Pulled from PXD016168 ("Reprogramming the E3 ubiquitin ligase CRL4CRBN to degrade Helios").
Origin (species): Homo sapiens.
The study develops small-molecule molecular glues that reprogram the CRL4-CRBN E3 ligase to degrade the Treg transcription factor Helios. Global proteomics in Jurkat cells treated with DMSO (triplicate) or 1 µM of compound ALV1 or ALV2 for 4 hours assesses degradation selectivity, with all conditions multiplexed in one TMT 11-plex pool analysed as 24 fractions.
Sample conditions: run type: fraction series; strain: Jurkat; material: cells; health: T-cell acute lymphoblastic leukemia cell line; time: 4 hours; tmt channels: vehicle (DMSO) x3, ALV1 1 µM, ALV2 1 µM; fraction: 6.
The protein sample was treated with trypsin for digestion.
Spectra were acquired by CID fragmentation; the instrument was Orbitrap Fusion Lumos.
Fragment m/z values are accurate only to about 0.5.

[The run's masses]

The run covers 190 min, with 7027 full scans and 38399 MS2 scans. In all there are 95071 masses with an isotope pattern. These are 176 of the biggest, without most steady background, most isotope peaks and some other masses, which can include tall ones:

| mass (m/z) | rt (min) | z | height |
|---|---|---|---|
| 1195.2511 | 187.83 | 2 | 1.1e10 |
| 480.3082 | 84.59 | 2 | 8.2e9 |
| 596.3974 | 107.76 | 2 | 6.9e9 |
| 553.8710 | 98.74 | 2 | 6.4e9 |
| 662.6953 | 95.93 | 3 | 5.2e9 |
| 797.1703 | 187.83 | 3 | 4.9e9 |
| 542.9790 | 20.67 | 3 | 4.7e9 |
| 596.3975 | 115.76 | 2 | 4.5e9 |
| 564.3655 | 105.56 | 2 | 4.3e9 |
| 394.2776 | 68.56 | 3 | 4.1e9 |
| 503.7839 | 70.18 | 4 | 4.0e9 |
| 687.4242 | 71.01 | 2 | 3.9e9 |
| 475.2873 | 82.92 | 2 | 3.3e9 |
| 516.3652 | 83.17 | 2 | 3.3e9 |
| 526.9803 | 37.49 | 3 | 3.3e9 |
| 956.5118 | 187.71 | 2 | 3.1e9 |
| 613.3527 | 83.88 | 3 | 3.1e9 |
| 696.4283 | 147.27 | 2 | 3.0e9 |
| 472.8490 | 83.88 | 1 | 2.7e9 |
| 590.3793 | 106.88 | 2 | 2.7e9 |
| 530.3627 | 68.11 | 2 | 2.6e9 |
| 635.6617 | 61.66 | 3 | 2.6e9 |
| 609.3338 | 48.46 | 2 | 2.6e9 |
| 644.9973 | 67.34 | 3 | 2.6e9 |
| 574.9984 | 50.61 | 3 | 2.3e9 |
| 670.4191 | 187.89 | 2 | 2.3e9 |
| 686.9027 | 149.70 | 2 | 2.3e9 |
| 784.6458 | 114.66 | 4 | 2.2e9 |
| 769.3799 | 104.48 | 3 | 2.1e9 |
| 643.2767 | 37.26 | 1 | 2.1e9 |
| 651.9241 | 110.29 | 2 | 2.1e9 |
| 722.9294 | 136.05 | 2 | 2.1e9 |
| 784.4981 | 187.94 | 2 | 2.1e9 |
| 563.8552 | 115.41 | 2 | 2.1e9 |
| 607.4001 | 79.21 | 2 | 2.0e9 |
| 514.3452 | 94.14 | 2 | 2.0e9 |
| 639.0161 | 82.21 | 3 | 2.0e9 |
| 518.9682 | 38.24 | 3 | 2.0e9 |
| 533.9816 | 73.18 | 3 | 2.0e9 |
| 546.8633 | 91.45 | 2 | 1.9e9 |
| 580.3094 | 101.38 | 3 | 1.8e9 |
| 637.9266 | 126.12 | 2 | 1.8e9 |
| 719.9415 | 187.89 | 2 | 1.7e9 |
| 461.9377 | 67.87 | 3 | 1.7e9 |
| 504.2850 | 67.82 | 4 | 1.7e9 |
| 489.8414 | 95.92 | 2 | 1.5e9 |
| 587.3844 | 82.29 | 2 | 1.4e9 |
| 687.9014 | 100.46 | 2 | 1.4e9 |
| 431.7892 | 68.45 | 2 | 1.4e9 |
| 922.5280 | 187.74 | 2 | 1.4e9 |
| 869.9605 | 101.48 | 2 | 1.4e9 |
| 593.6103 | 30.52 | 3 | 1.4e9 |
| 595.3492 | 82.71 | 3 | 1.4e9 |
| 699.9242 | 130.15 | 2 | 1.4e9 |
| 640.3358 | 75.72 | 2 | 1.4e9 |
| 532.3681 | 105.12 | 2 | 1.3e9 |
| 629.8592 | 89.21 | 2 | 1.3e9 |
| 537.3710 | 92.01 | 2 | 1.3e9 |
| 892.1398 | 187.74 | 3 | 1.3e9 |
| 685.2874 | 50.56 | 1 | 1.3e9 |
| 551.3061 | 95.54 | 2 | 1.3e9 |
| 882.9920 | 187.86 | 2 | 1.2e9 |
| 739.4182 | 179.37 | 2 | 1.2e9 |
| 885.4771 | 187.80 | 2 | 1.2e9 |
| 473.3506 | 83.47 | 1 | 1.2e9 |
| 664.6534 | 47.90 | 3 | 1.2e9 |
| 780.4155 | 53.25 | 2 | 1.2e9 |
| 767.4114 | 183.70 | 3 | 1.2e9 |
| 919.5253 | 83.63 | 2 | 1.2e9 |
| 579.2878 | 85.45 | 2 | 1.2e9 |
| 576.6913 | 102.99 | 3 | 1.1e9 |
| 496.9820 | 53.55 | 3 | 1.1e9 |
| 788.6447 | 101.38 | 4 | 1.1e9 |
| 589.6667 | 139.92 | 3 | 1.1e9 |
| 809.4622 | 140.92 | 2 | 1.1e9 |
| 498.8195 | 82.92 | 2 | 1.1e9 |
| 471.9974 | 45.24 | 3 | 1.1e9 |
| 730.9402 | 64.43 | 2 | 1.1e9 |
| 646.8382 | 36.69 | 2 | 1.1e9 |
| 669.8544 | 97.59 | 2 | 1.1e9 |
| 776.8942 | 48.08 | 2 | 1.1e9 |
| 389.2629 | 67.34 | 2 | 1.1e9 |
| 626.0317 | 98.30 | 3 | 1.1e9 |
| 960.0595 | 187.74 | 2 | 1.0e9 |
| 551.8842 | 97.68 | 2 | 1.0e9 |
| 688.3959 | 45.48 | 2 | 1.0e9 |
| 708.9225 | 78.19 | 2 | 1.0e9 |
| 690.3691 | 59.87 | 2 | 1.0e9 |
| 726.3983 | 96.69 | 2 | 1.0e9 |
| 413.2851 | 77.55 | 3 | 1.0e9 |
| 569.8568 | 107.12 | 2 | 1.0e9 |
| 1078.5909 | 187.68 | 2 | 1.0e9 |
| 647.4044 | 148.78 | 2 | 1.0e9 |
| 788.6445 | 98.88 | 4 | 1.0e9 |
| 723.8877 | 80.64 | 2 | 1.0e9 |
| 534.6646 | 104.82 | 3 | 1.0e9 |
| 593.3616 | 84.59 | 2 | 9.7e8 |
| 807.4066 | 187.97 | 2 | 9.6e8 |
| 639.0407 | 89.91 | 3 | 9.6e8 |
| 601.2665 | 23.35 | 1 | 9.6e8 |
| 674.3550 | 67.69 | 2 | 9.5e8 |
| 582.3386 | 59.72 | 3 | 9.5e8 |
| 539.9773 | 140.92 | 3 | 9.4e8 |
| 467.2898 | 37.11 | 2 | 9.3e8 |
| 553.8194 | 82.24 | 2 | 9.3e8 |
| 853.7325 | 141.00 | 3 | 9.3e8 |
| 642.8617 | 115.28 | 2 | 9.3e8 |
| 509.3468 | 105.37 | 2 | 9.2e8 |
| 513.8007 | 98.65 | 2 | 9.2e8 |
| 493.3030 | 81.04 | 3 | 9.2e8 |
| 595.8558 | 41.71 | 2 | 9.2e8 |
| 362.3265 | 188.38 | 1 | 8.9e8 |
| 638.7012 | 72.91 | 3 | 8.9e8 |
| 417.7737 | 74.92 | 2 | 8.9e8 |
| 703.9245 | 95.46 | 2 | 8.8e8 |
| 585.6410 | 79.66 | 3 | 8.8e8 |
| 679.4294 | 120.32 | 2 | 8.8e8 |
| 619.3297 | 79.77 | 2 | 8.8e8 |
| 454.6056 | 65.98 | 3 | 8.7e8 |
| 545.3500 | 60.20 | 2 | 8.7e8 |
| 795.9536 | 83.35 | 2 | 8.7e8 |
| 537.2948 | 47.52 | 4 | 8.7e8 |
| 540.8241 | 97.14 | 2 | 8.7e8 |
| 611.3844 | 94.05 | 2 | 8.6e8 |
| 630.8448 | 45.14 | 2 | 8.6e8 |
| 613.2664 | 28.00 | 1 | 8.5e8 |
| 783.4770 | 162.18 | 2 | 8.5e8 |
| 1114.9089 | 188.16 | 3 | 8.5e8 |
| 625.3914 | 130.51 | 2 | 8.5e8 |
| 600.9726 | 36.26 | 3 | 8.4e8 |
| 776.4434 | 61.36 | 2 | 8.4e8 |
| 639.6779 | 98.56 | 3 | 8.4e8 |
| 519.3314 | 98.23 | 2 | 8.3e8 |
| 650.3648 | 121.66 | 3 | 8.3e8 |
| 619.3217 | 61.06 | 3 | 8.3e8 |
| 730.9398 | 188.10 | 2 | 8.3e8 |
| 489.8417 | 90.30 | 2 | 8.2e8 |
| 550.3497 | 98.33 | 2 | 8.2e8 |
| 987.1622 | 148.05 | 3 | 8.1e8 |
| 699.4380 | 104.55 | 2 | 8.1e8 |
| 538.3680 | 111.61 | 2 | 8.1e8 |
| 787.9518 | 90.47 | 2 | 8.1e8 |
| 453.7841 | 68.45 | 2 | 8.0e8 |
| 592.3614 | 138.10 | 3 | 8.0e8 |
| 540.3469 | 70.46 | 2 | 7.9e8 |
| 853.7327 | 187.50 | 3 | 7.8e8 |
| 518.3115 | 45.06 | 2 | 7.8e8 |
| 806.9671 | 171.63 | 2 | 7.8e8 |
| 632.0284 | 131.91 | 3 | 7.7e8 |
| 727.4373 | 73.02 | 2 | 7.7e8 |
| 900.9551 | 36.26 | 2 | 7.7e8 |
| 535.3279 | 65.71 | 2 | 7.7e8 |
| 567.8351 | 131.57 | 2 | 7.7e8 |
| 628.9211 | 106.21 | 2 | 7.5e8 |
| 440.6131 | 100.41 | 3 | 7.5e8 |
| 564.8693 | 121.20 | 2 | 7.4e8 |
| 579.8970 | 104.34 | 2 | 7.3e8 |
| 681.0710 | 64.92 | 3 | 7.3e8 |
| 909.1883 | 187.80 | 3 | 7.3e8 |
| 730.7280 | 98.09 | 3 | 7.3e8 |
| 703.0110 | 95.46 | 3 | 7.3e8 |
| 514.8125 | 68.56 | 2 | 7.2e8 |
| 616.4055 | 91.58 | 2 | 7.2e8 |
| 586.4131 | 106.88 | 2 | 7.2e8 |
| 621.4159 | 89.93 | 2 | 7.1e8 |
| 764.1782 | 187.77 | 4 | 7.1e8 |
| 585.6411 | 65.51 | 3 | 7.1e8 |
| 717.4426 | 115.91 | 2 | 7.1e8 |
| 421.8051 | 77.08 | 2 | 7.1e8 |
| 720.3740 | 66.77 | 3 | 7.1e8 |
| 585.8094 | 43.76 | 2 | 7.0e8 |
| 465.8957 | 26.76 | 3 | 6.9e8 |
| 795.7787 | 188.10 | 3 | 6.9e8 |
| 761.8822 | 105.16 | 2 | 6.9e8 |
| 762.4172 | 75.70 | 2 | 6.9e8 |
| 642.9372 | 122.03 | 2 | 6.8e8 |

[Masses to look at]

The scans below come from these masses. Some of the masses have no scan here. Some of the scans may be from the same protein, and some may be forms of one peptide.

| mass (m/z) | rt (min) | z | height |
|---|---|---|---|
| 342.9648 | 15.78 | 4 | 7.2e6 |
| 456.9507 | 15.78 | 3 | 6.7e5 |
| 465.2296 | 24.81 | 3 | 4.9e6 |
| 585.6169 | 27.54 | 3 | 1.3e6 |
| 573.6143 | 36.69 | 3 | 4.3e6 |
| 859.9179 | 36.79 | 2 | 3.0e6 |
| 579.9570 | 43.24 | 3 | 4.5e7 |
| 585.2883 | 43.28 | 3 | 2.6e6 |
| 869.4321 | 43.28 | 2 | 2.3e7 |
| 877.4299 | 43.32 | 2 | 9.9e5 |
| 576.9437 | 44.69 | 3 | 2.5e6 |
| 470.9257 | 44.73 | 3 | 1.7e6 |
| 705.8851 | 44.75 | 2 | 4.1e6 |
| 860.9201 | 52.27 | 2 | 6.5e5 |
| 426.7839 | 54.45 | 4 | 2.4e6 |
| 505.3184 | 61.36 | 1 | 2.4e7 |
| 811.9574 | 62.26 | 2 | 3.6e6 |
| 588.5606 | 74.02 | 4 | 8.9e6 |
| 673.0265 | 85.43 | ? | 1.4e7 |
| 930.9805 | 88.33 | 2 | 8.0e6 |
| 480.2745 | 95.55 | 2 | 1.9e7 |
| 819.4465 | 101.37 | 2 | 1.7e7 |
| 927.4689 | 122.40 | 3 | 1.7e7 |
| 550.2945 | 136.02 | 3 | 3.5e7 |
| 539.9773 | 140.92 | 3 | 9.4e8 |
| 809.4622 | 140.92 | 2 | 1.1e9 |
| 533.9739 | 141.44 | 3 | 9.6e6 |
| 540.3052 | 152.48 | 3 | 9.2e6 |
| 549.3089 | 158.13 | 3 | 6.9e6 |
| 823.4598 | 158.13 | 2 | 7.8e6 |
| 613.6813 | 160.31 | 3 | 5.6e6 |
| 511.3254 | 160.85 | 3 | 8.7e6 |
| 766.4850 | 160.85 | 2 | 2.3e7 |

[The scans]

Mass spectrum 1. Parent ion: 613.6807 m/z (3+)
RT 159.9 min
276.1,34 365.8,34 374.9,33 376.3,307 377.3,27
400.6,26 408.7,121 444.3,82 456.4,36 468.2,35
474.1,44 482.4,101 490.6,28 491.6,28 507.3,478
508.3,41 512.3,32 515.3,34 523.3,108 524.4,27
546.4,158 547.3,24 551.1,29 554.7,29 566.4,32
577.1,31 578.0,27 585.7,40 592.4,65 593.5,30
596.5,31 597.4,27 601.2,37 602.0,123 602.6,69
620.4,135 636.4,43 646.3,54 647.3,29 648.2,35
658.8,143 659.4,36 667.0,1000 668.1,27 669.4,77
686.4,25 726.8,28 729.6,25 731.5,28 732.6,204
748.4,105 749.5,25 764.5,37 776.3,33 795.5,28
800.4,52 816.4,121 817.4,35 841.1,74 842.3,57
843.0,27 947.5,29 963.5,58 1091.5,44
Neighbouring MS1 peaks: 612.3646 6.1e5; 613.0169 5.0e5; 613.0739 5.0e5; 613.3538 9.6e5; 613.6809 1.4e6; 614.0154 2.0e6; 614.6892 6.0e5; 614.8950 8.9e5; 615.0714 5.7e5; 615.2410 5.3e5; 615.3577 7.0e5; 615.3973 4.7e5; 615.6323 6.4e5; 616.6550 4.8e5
Explained peaks: 376.3 (y1) | 507.3 (y2) | 620.4 (y3) | 748.4 (y4) | 512.3 (y6^2) | 444.3 (b2) | 669.4 (b4) | 816.4 (b5) | 408.7 (b5^2) | 963.5 (b6) | 482.4 (b6^2) | 1091.5 (b7) | 546.4 (b7^2) | 667.0 (b9^2) | 732.6 (b10^2) | 523.3 (b3-18) | 377.3 (y1 M+1) | 508.3 (y2 M+1) | 524.4 (b3-18 M+1) | 749.5 (y4 M+1) | 817.4 (b5 M+1)
Best candidate: [TMT6plex]-LTPQM[Oxidation]FQQLMK[TMT6plex]
Confidence: 0.99

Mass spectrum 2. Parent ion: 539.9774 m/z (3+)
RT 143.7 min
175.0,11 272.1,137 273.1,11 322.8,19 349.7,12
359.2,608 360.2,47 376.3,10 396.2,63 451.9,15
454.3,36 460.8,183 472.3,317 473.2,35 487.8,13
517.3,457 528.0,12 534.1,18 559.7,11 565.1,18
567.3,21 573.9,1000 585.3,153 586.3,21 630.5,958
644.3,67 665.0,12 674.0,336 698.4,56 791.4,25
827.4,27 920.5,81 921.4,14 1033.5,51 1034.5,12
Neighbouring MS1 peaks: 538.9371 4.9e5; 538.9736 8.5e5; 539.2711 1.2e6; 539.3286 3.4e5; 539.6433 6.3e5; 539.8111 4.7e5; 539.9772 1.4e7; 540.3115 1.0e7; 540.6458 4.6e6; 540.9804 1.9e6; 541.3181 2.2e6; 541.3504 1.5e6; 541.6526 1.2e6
Explained peaks: 272.1 (y2) | 359.2 (y3) | 472.3 (y4) | 585.3 (y5) | 698.4 (y6) | 827.4 (y7) | 644.3 (b5) | 791.4 (b6) | 396.2 (b6^2) | 920.5 (b7) | 460.8 (b7^2) | 1033.5 (b8) | 517.3 (b8^2) | 573.9 (b9^2) | 630.5 (b10^2) | 674.0 (b11^2) | 454.3 (y4-18) | 567.3 (y5-18) | 473.2 (y4 M+1) | 586.3 (y5 M+1) | 921.4 (b7 M+1) | 1034.5 (b8 M+1)
Best candidate: [TMT6plex]-ASGQAFELILSPR
Confidence: 0.99

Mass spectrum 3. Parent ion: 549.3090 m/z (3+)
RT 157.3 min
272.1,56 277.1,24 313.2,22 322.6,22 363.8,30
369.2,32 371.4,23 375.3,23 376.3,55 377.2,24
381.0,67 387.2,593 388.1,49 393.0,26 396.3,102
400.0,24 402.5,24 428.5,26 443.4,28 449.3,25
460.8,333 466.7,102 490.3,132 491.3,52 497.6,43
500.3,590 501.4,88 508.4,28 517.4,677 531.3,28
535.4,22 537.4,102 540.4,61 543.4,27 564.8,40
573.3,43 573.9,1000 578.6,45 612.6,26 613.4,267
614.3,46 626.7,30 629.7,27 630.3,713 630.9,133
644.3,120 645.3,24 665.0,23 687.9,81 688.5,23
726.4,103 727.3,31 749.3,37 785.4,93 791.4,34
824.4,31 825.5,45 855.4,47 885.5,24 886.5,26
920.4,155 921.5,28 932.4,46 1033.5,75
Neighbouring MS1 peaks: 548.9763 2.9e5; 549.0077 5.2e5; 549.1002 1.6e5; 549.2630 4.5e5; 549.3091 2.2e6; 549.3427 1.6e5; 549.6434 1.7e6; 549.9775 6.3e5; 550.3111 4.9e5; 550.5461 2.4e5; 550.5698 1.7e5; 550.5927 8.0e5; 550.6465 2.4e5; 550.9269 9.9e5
Compared with scan 2, this peptide measures about 27.99 Da heavier. The peaks in common include that scan's b6, b6^2, b7, b7^2, b8, b8^2, b9^2 and y2. Moved by the same mass, divided by the ion's charge: scan 2's b11^2 to 687.9, y3 to 387.2, y4 to 500.3, y5 to 613.4, y6 to 726.4.
Explained peaks: 272.1 (y2) | 387.2 (y3) | 500.3 (y4) | 613.4 (y5) | 726.4 (y6) | 363.8 (y6^2) | 855.4 (y7) | 537.4 (y9^2) | 573.3 (b4) | 644.3 (b5) | 791.4 (b6) | 396.3 (b6^2) | 920.4 (b7) | 460.8 (b7^2) | 1033.5 (b8) | 517.4 (b8^2) | 573.9 (b9^2) | 687.9 (b11^2) | 630.3 (b10^2 or y11^2) | 501.4 (y4 M+1) | 614.3 (y5 M+1) | 645.3 (b5 M+1) | 727.3 (y6 M+1) | 921.5 (b7 M+1)
Best candidate: [TMT6plex]-ASGQAFELILS[Formyl]PR
Confidence: 0.90

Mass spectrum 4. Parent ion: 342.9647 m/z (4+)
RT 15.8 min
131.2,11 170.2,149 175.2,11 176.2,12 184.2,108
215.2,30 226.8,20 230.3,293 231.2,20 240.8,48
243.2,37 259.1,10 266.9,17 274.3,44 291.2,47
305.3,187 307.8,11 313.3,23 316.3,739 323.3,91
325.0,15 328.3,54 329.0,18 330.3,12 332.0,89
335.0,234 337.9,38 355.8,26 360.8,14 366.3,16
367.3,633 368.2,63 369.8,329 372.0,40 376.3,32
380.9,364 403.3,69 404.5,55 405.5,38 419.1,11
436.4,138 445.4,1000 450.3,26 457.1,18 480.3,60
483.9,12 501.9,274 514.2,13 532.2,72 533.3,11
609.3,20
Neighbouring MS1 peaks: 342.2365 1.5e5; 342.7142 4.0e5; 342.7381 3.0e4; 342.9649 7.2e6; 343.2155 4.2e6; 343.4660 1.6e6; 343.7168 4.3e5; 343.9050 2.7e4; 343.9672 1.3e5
Explained peaks: 376.3 (y1) | 532.2 (y2) | 316.3 (y3^2) | 380.9 (y4^2) | 445.4 (y5^2) | 501.9 (y6^2) | 335.0 (y6^3) | 367.3 (b1) | 184.2 (b1^2) | 480.3 (b2) | 240.8 (b2^2) | 609.3 (b3) | 305.3 (b3^2) | 369.8 (b4^2) | 332.0 (b6^3) | 436.4 (y5-18^2) | 368.2 (b1 M+1) | 533.3 (y2 M+1)
Best candidate: [TMT6plex]-HIEEVRK[TMT6plex]
Confidence: 0.99

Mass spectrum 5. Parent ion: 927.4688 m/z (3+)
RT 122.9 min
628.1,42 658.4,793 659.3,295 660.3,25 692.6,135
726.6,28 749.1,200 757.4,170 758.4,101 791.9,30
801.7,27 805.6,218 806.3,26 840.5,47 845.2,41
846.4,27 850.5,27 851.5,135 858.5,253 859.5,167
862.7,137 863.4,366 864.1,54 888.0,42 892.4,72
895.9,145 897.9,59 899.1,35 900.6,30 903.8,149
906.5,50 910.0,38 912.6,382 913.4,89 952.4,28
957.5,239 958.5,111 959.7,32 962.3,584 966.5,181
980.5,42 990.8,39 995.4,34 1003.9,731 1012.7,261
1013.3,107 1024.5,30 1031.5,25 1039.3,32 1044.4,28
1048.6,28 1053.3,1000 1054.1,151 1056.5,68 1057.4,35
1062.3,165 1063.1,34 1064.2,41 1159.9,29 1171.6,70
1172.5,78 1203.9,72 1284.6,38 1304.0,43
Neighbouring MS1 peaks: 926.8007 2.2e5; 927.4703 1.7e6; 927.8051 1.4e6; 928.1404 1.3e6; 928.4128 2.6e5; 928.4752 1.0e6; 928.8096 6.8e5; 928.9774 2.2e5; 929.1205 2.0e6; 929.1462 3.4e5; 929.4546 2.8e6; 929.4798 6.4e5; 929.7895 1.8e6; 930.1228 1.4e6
Explained peaks: 658.4 (y6) | 757.4 (y7) | 858.5 (y8) | 957.5 (y9) | 1056.5 (y10) | 1171.6 (y11) | 1284.6 (y12) | 995.4 (b6) | 692.6 (b10^2) | 749.1 (b11^2) | 805.6 (b12^2) | 863.4 (b13^2) | 912.6 (b14^2) | 962.3 (b15^2) | 1012.7 (b16^2) | 1062.3 (b17^2) | 840.5 (y8-18) | 659.3 (y6 M+1) | 758.4 (y7 M+1) | 859.5 (y8 M+1) | 958.5 (y9 M+1) | 1057.4 (y10 M+1)
Best candidate: [TMT6plex]-QHNEEQSGDELLDVVTVPSGELR
Confidence: 0.99

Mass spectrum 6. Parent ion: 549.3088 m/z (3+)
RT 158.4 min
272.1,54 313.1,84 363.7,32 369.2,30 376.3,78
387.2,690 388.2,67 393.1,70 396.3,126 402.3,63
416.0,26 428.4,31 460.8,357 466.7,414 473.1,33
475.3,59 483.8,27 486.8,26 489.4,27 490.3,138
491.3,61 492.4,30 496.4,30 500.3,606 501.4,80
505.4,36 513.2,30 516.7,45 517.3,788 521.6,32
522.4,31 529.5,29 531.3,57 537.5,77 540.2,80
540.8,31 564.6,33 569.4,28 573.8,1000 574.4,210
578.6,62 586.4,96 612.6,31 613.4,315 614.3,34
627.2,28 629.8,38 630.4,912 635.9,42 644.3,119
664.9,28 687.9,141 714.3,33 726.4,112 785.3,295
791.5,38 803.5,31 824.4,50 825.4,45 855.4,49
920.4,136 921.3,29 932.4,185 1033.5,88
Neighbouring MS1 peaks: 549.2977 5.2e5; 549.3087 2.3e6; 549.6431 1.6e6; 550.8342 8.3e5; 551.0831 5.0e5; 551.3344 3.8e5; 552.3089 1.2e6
Same precursor as scan 3. Shared peaks include that scan's b9^2, b11^2, y2, y3, y4, y5, y6 and y6^2.
Explained peaks: 272.1 (y2) | 387.2 (y3) | 500.3 (y4) | 613.4 (y5) | 726.4 (y6) | 363.7 (y6^2) | 428.4 (y7^2) | 629.8 (y11^2) | 644.3 (b5) | 791.5 (b6) | 396.3 (b6^2) | 920.4 (b7) | 460.8 (b7^2) | 1033.5 (b8) | 517.3 (b8^2) | 573.8 (b9^2) | 630.4 (b10^2) | 687.9 (b11^2) | 369.2 (y3-18) | 501.4 (y4 M+1) | 614.3 (y5 M+1) | 921.3 (b7 M+1)
Best candidate: [TMT6plex]-ASGQAFELILS[Formyl]PR
Confidence: 0.90

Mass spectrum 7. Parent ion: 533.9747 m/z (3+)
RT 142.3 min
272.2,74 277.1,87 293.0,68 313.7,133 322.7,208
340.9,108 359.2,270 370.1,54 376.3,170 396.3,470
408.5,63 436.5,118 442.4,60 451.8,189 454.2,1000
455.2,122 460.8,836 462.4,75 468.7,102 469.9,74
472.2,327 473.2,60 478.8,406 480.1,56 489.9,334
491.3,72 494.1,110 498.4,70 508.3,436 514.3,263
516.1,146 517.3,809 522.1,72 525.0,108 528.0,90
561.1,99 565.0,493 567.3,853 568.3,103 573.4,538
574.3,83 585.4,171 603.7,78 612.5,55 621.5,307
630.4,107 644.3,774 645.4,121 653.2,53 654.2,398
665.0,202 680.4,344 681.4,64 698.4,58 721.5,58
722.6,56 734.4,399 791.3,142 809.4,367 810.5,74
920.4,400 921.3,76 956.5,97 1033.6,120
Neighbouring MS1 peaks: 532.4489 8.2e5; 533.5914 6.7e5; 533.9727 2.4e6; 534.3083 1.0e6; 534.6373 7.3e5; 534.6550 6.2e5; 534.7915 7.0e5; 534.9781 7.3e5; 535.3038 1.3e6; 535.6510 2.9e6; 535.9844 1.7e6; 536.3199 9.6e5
Explained peaks: none made
Best candidate: unknown

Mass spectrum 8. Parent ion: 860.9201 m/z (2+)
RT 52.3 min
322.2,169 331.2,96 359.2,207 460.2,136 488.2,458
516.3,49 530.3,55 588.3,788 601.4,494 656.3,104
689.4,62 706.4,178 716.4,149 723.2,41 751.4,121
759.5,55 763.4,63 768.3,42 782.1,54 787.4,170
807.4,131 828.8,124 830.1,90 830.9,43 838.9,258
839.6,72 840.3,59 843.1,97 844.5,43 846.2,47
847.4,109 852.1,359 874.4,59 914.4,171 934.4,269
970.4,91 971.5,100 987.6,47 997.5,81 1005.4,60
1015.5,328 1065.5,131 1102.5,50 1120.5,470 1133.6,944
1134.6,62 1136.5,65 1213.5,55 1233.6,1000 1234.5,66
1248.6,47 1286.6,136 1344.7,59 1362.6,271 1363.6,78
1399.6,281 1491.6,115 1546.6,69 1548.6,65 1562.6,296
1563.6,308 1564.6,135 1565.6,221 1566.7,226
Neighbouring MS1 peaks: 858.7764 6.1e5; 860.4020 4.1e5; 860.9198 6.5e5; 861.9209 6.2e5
Explained peaks: 530.3 (y3) | 601.4 (y4) | 716.4 (y5) | 847.4 (y6) | 934.4 (y7) | 1065.5 (y8) | 1136.5 (y9) | 1233.6 (y10) | 1362.6 (y11) | 359.2 (b1) | 488.2 (b2) | 656.3 (b4) | 787.4 (b5) | 874.4 (b6) | 1005.4 (b7) | 1120.5 (b8) | 1344.7 (y11-18) | 987.6 (b7-18) | 1102.5 (b8-18) | 331.2 (a1) | 460.2 (a2) | 759.5 (a5) | 852.1 (p-18^2) | 1234.5 (y10 M+1) | 1363.6 (y11 M+1)
Best candidate: [TMT6plex]-EEPAMSMDAN[Ammonia-loss]GK[TMT6plex]
Confidence: 0.70

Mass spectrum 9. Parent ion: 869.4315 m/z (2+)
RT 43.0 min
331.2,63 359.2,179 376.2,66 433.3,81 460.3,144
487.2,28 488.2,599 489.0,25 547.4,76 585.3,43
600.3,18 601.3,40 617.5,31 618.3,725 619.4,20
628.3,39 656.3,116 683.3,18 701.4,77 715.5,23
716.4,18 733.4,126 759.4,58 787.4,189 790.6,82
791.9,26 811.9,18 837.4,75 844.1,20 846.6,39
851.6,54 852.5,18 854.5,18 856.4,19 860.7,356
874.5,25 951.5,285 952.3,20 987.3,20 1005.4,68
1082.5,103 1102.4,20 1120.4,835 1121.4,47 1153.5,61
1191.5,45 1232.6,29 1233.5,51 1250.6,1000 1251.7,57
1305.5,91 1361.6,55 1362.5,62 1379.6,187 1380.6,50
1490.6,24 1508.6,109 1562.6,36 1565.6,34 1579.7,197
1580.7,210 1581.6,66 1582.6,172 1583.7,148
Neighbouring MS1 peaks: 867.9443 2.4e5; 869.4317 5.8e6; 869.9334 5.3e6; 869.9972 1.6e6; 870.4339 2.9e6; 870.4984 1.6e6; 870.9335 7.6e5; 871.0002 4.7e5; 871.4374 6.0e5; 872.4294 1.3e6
Explained peaks: 376.2 (y1) | 433.3 (y2) | 547.4 (y3) | 618.3 (y4) | 733.4 (y5) | 951.5 (y7) | 1082.5 (y8) | 1153.5 (y9) | 1250.6 (y10) | 1379.6 (y11) | 359.2 (b1) | 488.2 (b2) | 585.3 (b3) | 656.3 (b4) | 787.4 (b5) | 874.5 (b6) | 1005.4 (b7) | 1120.4 (b8) | 1191.5 (b9) | 1305.5 (b10) | 1362.5 (b11) | 600.3 (y4-18) | 601.3 (y4-17) | 715.5 (y5-18) | 1232.6 (y10-18) | 1233.5 (y10-17) | 1361.6 (y11-18) | 856.4 (b6-18) | 1102.4 (b8-18) | 331.2 (a1) | 460.3 (a2) | 628.3 (a4) | 759.4 (a5) | 860.7 (p-18^2) | 619.4 (y4 M+1) | 952.3 (y7 M+1) | 1121.4 (b8 M+1) | 1251.7 (y10 M+1) | 1380.6 (y11 M+1)
Best candidate: [TMT6plex]-EEPAMSMDANGK[TMT6plex]
Confidence: 0.99

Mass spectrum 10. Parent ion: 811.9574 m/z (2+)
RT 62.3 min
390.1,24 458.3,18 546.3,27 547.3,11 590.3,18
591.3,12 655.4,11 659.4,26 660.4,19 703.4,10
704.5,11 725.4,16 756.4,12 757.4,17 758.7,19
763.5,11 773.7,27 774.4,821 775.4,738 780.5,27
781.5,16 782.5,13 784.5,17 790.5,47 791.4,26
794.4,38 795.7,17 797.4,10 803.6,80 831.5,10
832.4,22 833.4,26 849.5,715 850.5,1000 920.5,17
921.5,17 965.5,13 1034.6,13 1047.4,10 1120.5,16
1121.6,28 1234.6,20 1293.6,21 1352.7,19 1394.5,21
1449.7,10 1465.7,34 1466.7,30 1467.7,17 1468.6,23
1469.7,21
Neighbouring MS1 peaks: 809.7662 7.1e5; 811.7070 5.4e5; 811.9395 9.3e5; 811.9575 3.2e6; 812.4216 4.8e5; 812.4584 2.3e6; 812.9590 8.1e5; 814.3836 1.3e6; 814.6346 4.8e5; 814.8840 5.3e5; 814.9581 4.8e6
Explained peaks: 849.5 (y8) | 546.3 (b3) | 659.4 (b4) | 774.4 (b5) | 832.4 (y8-17) | 390.1 (a2) | 547.3 (b3 M+1)
Best candidate: [TMT6plex]-TSQLDPPALQAPR
Confidence: 0.60

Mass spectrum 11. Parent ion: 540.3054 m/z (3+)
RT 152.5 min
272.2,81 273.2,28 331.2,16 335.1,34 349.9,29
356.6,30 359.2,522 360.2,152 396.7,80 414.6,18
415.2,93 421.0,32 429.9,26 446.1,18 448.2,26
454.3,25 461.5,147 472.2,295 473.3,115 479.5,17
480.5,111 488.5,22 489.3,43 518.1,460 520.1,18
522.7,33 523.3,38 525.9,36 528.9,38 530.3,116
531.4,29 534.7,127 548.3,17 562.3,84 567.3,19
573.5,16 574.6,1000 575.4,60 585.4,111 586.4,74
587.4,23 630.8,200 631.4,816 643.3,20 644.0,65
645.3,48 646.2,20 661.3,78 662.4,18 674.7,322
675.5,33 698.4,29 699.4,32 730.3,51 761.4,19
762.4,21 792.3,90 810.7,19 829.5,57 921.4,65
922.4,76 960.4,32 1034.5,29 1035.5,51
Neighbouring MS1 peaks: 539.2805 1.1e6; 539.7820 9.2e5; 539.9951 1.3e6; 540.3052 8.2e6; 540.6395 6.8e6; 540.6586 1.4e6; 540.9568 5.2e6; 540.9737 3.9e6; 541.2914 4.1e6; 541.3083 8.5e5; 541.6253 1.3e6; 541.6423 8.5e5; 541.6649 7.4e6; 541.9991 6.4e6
Against scan 2, the neutral mass is about 0.98 Da heavier. Shared peaks include that scan's b6^2, b10^2, y2, y3, y4, y5 and y6.
Explained peaks: 272.2 (y2) | 359.2 (y3) | 472.2 (y4) | 585.4 (y5) | 698.4 (y6) | 349.9 (y6^2) | 523.3 (y9^2) | 645.3 (b5) | 792.3 (b6) | 396.7 (b6^2) | 921.4 (b7) | 461.5 (b7^2) | 1034.5 (b8) | 518.1 (b8^2) | 574.6 (b9^2) | 630.8 (b10^2) | 674.7 (b11^2) | 454.3 (y4-18) | 534.7 (p-18^3) | 360.2 (y3 M+1) | 473.3 (y4 M+1) | 646.2 (b5 M+1)
Best candidate: [TMT6plex]-ASGQ[Deamidated]AFELILSPR
Confidence: 0.70

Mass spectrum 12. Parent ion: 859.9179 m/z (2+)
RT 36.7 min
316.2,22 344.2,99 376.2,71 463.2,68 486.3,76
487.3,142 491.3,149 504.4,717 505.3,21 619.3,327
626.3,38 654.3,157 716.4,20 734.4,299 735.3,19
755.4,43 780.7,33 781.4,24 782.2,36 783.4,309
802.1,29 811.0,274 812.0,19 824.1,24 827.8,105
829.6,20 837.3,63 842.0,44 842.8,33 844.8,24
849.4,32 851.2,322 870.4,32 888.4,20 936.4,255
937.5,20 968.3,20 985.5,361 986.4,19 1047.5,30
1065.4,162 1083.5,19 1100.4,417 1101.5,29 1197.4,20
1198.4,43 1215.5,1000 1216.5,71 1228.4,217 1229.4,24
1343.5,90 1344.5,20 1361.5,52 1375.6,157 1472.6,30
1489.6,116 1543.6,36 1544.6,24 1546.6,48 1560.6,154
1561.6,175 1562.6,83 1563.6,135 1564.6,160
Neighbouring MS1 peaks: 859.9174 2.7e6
Explained peaks: 376.2 (y1) | 504.4 (y2) | 619.3 (y3) | 734.4 (y4) | 849.4 (y5) | 936.4 (y6) | 1065.4 (y7) | 1228.4 (y8) | 1375.6 (y9) | 344.2 (b1) | 491.3 (b2) | 654.3 (b3) | 783.4 (b4) | 870.4 (b5) | 985.5 (b6) | 1100.4 (b7) | 1215.5 (b8) | 1343.5 (b9) | 486.3 (y2-18) | 487.3 (y2-17) | 716.4 (y4-18) | 1047.5 (y7-18) | 1083.5 (b7-17) | 1197.4 (b8-18) | 1198.4 (b8-17) | 316.2 (a1) | 463.2 (a2) | 626.3 (a3) | 755.4 (a4) | 851.2 (p-18^2) | 505.3 (y2 M+1) | 735.3 (y4 M+1) | 937.5 (y6 M+1) | 986.4 (b6 M+1) | 1101.5 (b7 M+1) | 1216.5 (b8 M+1) | 1229.4 (y8 M+1) | 1344.5 (b9 M+1)
Best candidate: [TMT6plex]-NFYESDDDQK[TMT6plex]
Confidence: 0.99

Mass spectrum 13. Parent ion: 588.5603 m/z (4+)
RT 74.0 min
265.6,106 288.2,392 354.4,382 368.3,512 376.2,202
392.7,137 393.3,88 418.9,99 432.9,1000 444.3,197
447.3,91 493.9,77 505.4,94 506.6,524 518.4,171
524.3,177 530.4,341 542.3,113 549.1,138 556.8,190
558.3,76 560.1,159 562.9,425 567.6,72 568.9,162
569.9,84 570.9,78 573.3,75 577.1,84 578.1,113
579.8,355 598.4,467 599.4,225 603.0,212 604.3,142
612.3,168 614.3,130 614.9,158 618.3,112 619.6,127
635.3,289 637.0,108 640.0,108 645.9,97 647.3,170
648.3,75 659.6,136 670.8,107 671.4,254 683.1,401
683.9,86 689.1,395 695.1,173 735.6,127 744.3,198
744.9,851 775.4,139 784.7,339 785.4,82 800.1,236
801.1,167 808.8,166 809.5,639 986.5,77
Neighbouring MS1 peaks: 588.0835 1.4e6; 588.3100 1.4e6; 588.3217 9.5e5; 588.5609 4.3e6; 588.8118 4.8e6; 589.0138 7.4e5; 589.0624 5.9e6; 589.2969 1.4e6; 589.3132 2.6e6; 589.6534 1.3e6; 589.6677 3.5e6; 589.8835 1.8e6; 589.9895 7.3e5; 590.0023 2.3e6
Explained peaks: 288.2 (y2) | 518.4 (y4) | 647.3 (y5) | 986.5 (y8) | 493.9 (y8^2) | 614.3 (y10^2) | 670.8 (y11^2) | 744.3 (y12^2) | 808.8 (y13^2) | 444.3 (b2) | 598.4 (b4) | 368.3 (b5^2) | 432.9 (b6^2) | 506.6 (b7^2) | 562.9 (b8^2) | 619.6 (b9^2) | 689.1 (b16^3) | 735.6 (b5 or y12-18^2) | 784.7 (b12^2 or y6) | 599.4 (b4 M+1) | 648.3 (y5 M+1)
Best candidate: [TMT6plex]-TIPGHEFLLQSDHETELR
Confidence: 0.99

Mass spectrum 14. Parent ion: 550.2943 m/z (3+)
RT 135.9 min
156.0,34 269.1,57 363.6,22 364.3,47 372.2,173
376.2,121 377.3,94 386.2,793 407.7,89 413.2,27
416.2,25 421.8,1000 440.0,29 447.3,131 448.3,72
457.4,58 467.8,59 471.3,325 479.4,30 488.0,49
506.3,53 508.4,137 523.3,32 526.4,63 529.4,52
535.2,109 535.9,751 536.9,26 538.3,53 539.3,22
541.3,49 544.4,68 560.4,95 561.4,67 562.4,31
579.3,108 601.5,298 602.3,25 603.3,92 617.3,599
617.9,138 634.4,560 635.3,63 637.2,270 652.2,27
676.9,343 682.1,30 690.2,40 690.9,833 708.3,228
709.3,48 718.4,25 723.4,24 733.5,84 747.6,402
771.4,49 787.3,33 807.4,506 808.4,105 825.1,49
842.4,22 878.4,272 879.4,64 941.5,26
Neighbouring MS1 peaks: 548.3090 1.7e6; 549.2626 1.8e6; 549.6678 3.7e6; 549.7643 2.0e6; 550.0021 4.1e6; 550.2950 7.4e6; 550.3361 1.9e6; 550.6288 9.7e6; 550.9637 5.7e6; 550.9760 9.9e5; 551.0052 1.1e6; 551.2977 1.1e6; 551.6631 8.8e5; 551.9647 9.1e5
Explained peaks: 156.0 (y1) | 269.1 (y2) | 416.2 (y3) | 579.3 (y4) | 708.3 (y5) | 807.4 (y6) | 878.4 (y7) | 508.4 (y8^2) | 506.3 (b2) | 634.4 (b3) | 771.4 (b4) | 386.2 (b4^2) | 842.4 (b5) | 421.8 (b5^2) | 941.5 (b6) | 471.3 (b6^2) | 535.9 (b7^2) | 617.3 (b8^2) | 690.9 (b9^2) | 747.6 (b10^2) | 635.3 (b3 M+1) | 709.3 (y5 M+1) | 808.4 (y6 M+1) | 879.4 (y7 M+1)
Best candidate: [TMT6plex]-LYQHAVEYFLH
Confidence: 0.99

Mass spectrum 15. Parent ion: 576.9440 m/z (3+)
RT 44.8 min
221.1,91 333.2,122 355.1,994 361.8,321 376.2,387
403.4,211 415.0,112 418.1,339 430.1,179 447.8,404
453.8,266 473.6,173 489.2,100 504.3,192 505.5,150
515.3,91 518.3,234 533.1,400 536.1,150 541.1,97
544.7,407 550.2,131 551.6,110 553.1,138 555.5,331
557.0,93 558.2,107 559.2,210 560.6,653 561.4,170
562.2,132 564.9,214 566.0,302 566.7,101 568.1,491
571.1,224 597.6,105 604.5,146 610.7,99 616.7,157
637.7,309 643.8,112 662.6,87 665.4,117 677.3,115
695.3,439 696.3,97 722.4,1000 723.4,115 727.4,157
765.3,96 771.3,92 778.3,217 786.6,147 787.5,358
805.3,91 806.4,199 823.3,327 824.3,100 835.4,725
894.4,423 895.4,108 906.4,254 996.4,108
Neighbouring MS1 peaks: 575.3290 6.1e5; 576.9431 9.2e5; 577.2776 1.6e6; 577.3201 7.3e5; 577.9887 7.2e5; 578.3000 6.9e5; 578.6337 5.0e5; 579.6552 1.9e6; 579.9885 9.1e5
Explained peaks: 695.3 (y5) | 823.3 (y6) | 894.4 (y7) | 447.8 (y7^2) | 504.3 (y8^2) | 533.1 (y9^2) | 518.3 (b2) | 665.4 (b3) | 722.4 (b4) | 835.4 (b5) | 906.4 (b6) | 453.8 (b6^2) | 787.5 (b11^2) | 677.3 (y5-18) | 571.1 (p-18^3) | 696.3 (y5 M+1) | 723.4 (b4 M+1) | 824.3 (y6 M+1) | 895.4 (y7 M+1)
Best candidate: [TMT6plex]-C[Carbamidomethyl]QFGLAQEC[Carbamidomethyl]LHH
Confidence: 0.99

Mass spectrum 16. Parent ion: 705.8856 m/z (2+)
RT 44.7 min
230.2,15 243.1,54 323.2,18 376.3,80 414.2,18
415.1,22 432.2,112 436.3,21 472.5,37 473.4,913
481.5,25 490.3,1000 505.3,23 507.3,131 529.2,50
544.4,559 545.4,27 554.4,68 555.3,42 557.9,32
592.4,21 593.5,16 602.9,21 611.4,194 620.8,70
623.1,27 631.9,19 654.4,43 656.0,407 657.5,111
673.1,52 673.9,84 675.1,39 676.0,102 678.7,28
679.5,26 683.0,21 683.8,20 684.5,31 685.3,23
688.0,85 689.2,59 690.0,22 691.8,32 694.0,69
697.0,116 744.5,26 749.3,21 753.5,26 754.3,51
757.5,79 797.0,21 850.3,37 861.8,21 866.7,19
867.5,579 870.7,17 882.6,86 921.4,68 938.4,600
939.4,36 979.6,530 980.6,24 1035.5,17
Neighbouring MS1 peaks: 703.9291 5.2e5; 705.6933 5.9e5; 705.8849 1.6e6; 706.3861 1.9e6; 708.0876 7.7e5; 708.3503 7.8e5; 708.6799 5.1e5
Explained peaks: 376.3 (y1) | 473.4 (y2) | 544.4 (y3) | 657.5 (y4) | 882.6 (y6) | 979.6 (y7) | 490.3 (y7^2) | 554.4 (y8^2) | 611.4 (y9^2) | 432.2 (b3) | 529.2 (b4) | 754.3 (b6) | 867.5 (b7) | 938.4 (b8) | 1035.5 (b9) | 414.2 (b3-18) | 415.1 (b3-17) | 850.3 (b7-17) | 921.4 (b8-17) | 697.0 (p-18^2) | 545.4 (y3 M+1) | 939.4 (b8 M+1) | 980.6 (y7 M+1)
Best candidate: [Acetyl]-M[Oxidation]NQPPQIAPK[TMT6plex]
Confidence: 0.99

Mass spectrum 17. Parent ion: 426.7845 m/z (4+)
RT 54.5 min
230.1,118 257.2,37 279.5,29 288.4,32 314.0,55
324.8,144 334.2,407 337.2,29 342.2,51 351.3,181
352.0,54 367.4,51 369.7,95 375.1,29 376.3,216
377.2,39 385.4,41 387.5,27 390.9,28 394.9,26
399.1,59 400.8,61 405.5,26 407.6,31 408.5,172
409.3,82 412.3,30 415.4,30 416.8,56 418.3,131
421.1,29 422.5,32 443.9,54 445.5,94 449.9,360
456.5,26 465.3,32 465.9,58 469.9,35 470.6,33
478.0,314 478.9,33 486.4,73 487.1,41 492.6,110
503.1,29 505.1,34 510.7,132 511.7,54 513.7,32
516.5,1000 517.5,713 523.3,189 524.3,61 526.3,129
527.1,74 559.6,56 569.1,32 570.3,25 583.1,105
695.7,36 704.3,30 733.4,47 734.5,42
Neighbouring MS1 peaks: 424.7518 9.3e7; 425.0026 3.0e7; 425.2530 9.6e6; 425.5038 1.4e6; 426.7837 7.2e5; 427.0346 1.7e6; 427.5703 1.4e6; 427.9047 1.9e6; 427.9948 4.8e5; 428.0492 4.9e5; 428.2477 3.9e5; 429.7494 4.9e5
Explained peaks: 376.3 (y1) | 523.3 (y2) | 733.4 (y4) | 445.5 (y5^2) | 408.5 (b3^2) | 324.8 (b4^3) | 377.2 (y1 M+1) | 524.3 (y2 M+1)
Best candidate: [TMT6plex]-K[TMT6plex]IDRPLFK[TMT6plex]
Confidence: 0.98

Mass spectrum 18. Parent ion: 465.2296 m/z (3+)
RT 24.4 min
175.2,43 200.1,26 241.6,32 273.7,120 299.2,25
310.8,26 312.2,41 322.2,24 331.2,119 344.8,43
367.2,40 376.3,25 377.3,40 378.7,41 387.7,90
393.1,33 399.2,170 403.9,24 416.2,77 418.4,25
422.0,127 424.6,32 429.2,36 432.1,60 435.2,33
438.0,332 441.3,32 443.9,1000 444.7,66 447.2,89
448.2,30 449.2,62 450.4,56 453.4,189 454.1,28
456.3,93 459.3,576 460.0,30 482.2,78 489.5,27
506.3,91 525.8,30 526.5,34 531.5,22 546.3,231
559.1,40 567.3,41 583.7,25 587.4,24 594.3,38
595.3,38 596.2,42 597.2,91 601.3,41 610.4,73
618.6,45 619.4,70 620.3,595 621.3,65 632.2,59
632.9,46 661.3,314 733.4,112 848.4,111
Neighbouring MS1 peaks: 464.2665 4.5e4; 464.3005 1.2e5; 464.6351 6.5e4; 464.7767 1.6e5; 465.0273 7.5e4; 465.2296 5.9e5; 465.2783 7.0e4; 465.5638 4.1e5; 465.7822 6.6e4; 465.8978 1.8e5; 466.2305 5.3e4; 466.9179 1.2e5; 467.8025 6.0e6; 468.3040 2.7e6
Explained peaks: 175.2 (y1) | 312.2 (y2) | 399.2 (y3) | 546.3 (y4) | 273.7 (y4^2) | 661.3 (y5) | 331.2 (y5^2) | 387.7 (y6^2) | 377.3 (b1) | 506.3 (b2) | 620.3 (b3) | 733.4 (b4) | 367.2 (b4^2) | 848.4 (b5) | 610.4 (b8^2) | 459.3 (p-18^3) | 621.3 (b3 M+1)
Best candidate: [TMT6plex]-FENLDM[Oxidation]SHR
Confidence: 0.99

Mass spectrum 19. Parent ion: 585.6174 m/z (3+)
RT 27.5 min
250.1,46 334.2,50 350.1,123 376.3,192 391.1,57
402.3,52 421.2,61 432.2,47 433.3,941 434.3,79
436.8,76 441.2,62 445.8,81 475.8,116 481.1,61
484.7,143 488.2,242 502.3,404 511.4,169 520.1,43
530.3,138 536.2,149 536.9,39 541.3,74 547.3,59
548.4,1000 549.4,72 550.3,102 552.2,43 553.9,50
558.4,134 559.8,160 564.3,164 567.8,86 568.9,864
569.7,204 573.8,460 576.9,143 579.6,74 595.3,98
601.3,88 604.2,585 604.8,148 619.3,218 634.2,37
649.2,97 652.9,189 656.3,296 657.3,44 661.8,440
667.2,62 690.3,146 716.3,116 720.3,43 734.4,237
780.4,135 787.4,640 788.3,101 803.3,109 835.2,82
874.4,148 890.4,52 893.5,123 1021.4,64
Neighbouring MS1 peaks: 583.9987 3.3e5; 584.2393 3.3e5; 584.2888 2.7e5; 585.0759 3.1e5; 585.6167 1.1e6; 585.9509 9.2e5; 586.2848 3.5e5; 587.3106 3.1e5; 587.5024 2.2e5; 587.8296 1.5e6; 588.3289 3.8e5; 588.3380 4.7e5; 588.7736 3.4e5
Compared with scan 9, this peptide measures about 16.98 Da heavier. Shared peaks include scan 9's b2, b4, b5, b6, y1 and y2.
Explained peaks: 376.3 (y1) | 433.3 (y2) | 548.4 (y3) | 619.3 (y4) | 734.4 (y5) | 441.2 (y6^2) | 484.7 (y7^2) | 550.3 (y8^2) | 488.2 (b2) | 656.3 (b4) | 787.4 (b5) | 874.4 (b6) | 1021.4 (b7) | 511.4 (b7^2) | 568.9 (b8^2) | 604.2 (b9^2) | 661.8 (b10^2) | 530.3 (y3-18) | 601.3 (y4-18) | 716.3 (y5-18) | 432.2 (y6-18^2) | 475.8 (y7-18^2) | 541.3 (y8-18^2) | 576.9 (y9-18^2) | 502.3 (b7-18^2) | 559.8 (b8-18^2) | 595.3 (b9-18^2) | 652.9 (b10-18^2) | 579.6 (p-18^3) | 434.3 (y2 M+1) | 549.4 (y3 M+1) | 657.3 (b4 M+1) | 788.3 (b5 M+1)
Best candidate: [TMT6plex]-EEPAMSM[Oxidation]DAN[Deamidated]GK[TMT6plex]
Confidence: 0.80
Close rivals: [TMT6plex]-EEPAM[Oxidation]SMDAN[Deamidated]GK[TMT6plex] (prob. 0.20)
Same sequence; the site is what is uncertain.

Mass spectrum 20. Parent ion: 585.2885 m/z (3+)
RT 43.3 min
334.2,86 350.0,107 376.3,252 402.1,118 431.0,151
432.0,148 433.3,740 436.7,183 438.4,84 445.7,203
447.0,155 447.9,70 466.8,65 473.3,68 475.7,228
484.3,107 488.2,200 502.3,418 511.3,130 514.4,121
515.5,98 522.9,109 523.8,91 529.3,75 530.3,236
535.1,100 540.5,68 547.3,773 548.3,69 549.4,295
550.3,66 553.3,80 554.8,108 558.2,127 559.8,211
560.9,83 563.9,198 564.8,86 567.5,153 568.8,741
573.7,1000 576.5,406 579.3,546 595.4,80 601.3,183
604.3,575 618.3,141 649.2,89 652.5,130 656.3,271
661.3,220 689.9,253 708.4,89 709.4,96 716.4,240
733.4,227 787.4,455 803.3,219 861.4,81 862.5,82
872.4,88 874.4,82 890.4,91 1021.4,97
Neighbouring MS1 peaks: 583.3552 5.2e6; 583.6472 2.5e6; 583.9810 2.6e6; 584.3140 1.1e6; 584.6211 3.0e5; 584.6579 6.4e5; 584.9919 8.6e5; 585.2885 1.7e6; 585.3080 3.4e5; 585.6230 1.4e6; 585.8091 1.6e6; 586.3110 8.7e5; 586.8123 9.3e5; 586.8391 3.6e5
Against scan 9, the neutral mass is about 16.00 Da heavier. Shared peaks include that scan's b2, b4, y1, y2, y3, y4 and y5. Shifted by that mass: scan 9's b5 to 803.3, b6 to 890.4, b7 to 1021.4.
Explained peaks: 376.3 (y1) | 433.3 (y2) | 547.3 (y3) | 618.3 (y4) | 733.4 (y5) | 488.2 (b2) | 656.3 (b4) | 803.3 (b5) | 890.4 (b6) | 445.7 (b6^2) | 1021.4 (b7) | 511.3 (b7^2) | 568.8 (b8^2) | 604.3 (b9^2) | 661.3 (b10^2) | 529.3 (y3-18) | 530.3 (y3-17) | 601.3 (y4-17) | 716.4 (y5-17) | 872.4 (b6-18) | 502.3 (b7-18^2) | 559.8 (b8-18^2) | 595.4 (b9-18^2) | 579.3 (p-18^3) | 548.3 (y3 M+1)
Best candidate: [TMT6plex]-EEPAM[Oxidation]SMDANGK[TMT6plex]
Confidence: 0.90
Close rivals: [TMT6plex]-EEPAMSM[Oxidation]DANGK[TMT6plex] (prob. 0.05)
Same sequence; the site is what is uncertain.

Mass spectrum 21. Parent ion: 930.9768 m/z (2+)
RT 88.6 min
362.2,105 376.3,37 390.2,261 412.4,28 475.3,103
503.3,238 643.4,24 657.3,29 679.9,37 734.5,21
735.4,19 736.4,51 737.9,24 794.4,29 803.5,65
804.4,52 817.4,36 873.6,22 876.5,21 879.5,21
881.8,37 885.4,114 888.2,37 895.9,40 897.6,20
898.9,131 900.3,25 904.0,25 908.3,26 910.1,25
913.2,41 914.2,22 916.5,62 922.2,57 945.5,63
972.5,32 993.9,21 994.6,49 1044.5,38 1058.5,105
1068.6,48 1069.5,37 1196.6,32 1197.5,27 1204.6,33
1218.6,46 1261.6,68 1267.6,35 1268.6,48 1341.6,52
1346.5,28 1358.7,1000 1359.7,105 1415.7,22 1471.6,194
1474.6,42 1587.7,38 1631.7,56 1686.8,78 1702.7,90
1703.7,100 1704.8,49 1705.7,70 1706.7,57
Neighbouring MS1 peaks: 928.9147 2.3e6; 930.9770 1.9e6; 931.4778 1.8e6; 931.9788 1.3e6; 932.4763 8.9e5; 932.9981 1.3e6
Explained peaks: 643.4 (y5) | 803.5 (y6) | 916.5 (y7) | 1044.5 (y8) | 1204.6 (y9) | 1261.6 (y10) | 1358.7 (y11) | 679.9 (y11^2) | 1471.6 (y12) | 736.4 (y12^2) | 390.2 (b1) | 503.3 (b2) | 657.3 (b4) | 817.4 (b5) | 945.5 (b6) | 1058.5 (b7) | 1218.6 (b8) | 1346.5 (b9) | 1474.6 (b10) | 1587.7 (b11) | 1686.8 (b12) | 1341.6 (y11-17) | 362.2 (a1) | 475.3 (a2) | 1359.7 (y11 M+1)
Best candidate: [TMT6plex]-C[Carbamidomethyl]LPGC[Carbamidomethyl]QIC[Carbamidomethyl]QQLVR
Confidence: 0.99

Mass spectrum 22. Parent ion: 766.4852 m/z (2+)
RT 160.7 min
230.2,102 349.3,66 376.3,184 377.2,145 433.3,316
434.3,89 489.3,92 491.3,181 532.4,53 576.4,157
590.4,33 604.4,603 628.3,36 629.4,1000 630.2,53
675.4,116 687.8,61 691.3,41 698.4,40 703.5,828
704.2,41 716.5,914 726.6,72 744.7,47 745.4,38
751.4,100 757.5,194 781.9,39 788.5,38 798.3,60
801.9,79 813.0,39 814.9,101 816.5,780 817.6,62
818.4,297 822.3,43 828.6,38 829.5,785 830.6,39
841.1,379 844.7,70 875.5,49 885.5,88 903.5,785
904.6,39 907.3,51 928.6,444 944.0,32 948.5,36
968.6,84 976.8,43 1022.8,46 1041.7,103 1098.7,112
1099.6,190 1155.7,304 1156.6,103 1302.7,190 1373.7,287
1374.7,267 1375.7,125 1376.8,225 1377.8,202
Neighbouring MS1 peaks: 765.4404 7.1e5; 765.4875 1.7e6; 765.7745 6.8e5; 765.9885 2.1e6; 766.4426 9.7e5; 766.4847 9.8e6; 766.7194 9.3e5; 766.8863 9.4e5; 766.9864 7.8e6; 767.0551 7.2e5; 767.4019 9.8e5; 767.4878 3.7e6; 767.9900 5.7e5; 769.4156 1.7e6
Explained peaks: 376.3 (y1) | 433.3 (y2) | 532.4 (y3) | 629.4 (y4) | 716.5 (y5) | 829.5 (y6) | 928.6 (y7) | 1041.7 (y8) | 1098.7 (y9) | 1155.7 (y10) | 377.2 (b1) | 434.3 (b2) | 491.3 (b3) | 604.4 (b4) | 703.5 (b5) | 816.5 (b6) | 903.5 (b7) | 1099.6 (b9) | 698.4 (y5-18) | 885.5 (b7-18) | 349.3 (a1) | 576.4 (a4) | 675.4 (a5) | 788.5 (a6) | 875.5 (a7) | 757.5 (p-18^2) | 630.2 (y4 M+1) | 817.6 (b6 M+1) | 830.6 (y6 M+1) | 904.6 (b7 M+1)
Best candidate: [TMT6plex]-FGGLVLSPVGK[TMT6plex]
Confidence: 0.99

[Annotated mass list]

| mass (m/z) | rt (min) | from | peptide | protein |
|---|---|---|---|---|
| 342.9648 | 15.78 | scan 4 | [TMT6plex]-HIEEVRK[TMT6plex] | STMN1 |
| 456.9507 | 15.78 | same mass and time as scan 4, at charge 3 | [TMT6plex]-HIEEVRK[TMT6plex] | STMN1 |
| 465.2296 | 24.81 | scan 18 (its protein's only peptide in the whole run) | [TMT6plex]-FENLDM[Oxidation]SHR | RBM15 (rests on one peptide) |
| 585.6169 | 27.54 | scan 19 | [TMT6plex]-EEPAMSM[Oxidation]DAN[Deamidated]GK[TMT6plex] (site uncertain) | COPB2 |
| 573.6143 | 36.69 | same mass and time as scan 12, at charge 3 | [TMT6plex]-NFYESDDDQK[TMT6plex] | AP3B1 |
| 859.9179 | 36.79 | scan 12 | [TMT6plex]-NFYESDDDQK[TMT6plex] | AP3B1 |
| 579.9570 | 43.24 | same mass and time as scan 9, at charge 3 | [TMT6plex]-EEPAMSMDANGK[TMT6plex] | COPB2 |
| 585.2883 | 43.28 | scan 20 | [TMT6plex]-EEPAM[Oxidation]SMDANGK[TMT6plex] (site uncertain) | COPB2 |
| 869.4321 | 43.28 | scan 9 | [TMT6plex]-EEPAMSMDANGK[TMT6plex] | COPB2 |
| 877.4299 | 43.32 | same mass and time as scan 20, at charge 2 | [TMT6plex]-EEPAM[Oxidation]SMDANGK[TMT6plex] (site uncertain) | COPB2 |
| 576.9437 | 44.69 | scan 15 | [TMT6plex]-C[Carbamidomethyl]QFGLAQEC[Carbamidomethyl]LHH | COPB2 |
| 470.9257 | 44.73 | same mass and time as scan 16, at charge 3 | [Acetyl]-M[Oxidation]NQPPQIAPK[TMT6plex] | EIF4G1 |
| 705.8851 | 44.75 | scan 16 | [Acetyl]-M[Oxidation]NQPPQIAPK[TMT6plex] | EIF4G1 |
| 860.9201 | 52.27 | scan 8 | [TMT6plex]-EEPAMSMDAN[Ammonia-loss]GK[TMT6plex] (uncertain) | COPB2, if the peptide is right |
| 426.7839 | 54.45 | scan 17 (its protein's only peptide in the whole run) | [TMT6plex]-K[TMT6plex]IDRPLFK[TMT6plex] | TYW1B (or a close relative) (rests on one peptide) |
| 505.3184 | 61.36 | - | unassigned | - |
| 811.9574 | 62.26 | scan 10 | [TMT6plex]-TSQLDPPALQAPR (uncertain) | ARHGAP9, if the peptide is right |
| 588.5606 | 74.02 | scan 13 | [TMT6plex]-TIPGHEFLLQSDHETELR | ARHGAP9 |
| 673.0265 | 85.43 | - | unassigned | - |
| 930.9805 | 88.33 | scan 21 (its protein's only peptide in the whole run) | [TMT6plex]-C[Carbamidomethyl]LPGC[Carbamidomethyl]QIC[Carbamidomethyl]QQLVR | TRPM7 (rests on one peptide) |
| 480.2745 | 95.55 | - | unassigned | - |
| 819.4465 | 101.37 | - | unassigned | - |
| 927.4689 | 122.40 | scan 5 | [TMT6plex]-QHNEEQSGDELLDVVTVPSGELR | FANCI |
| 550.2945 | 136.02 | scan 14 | [TMT6plex]-LYQHAVEYFLH | VPS4A |
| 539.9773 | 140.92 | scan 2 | [TMT6plex]-ASGQAFELILSPR | STMN1 |
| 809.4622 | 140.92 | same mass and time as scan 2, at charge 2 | [TMT6plex]-ASGQAFELILSPR | STMN1 |
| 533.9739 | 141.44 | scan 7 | unassigned | - |
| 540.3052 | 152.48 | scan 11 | [TMT6plex]-ASGQ[Deamidated]AFELILSPR (uncertain) | STMN1, if the peptide is right |
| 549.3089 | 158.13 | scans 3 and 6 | [TMT6plex]-ASGQAFELILS[Formyl]PR | STMN1 |
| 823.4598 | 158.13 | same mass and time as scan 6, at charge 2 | [TMT6plex]-ASGQAFELILS[Formyl]PR | STMN1 |
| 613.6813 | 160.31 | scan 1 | [TMT6plex]-LTPQM[Oxidation]FQQLMK[TMT6plex] | EIF4G1 |
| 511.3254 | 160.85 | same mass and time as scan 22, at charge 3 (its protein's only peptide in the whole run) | [TMT6plex]-FGGLVLSPVGK[TMT6plex] | TSR3 (rests on one peptide) |
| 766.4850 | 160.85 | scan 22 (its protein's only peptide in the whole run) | [TMT6plex]-FGGLVLSPVGK[TMT6plex] | TSR3 (rests on one peptide) |

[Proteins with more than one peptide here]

- Scans 1 and 16: 2 peptides of Eukaryotic translation initiation factor 4 gamma 1 (EIF4G1, Q04637). These scans cover residues 165-174 and 771-781 of its 1599 residues.
- Scans 2, 3, 4 and 6: 2 peptides of Stathmin (STMN1, P16949). These scans cover residues 15-27 and 129-135 of its 149 residues. Scan 11 may belong here too.
- Scans 9, 15, 19 and 20: 2 peptides of Coatomer subunit beta' (COPB2, P35606). These scans cover residues 302-313 and 681-692 of its 906 residues. Scan 8 may belong here too.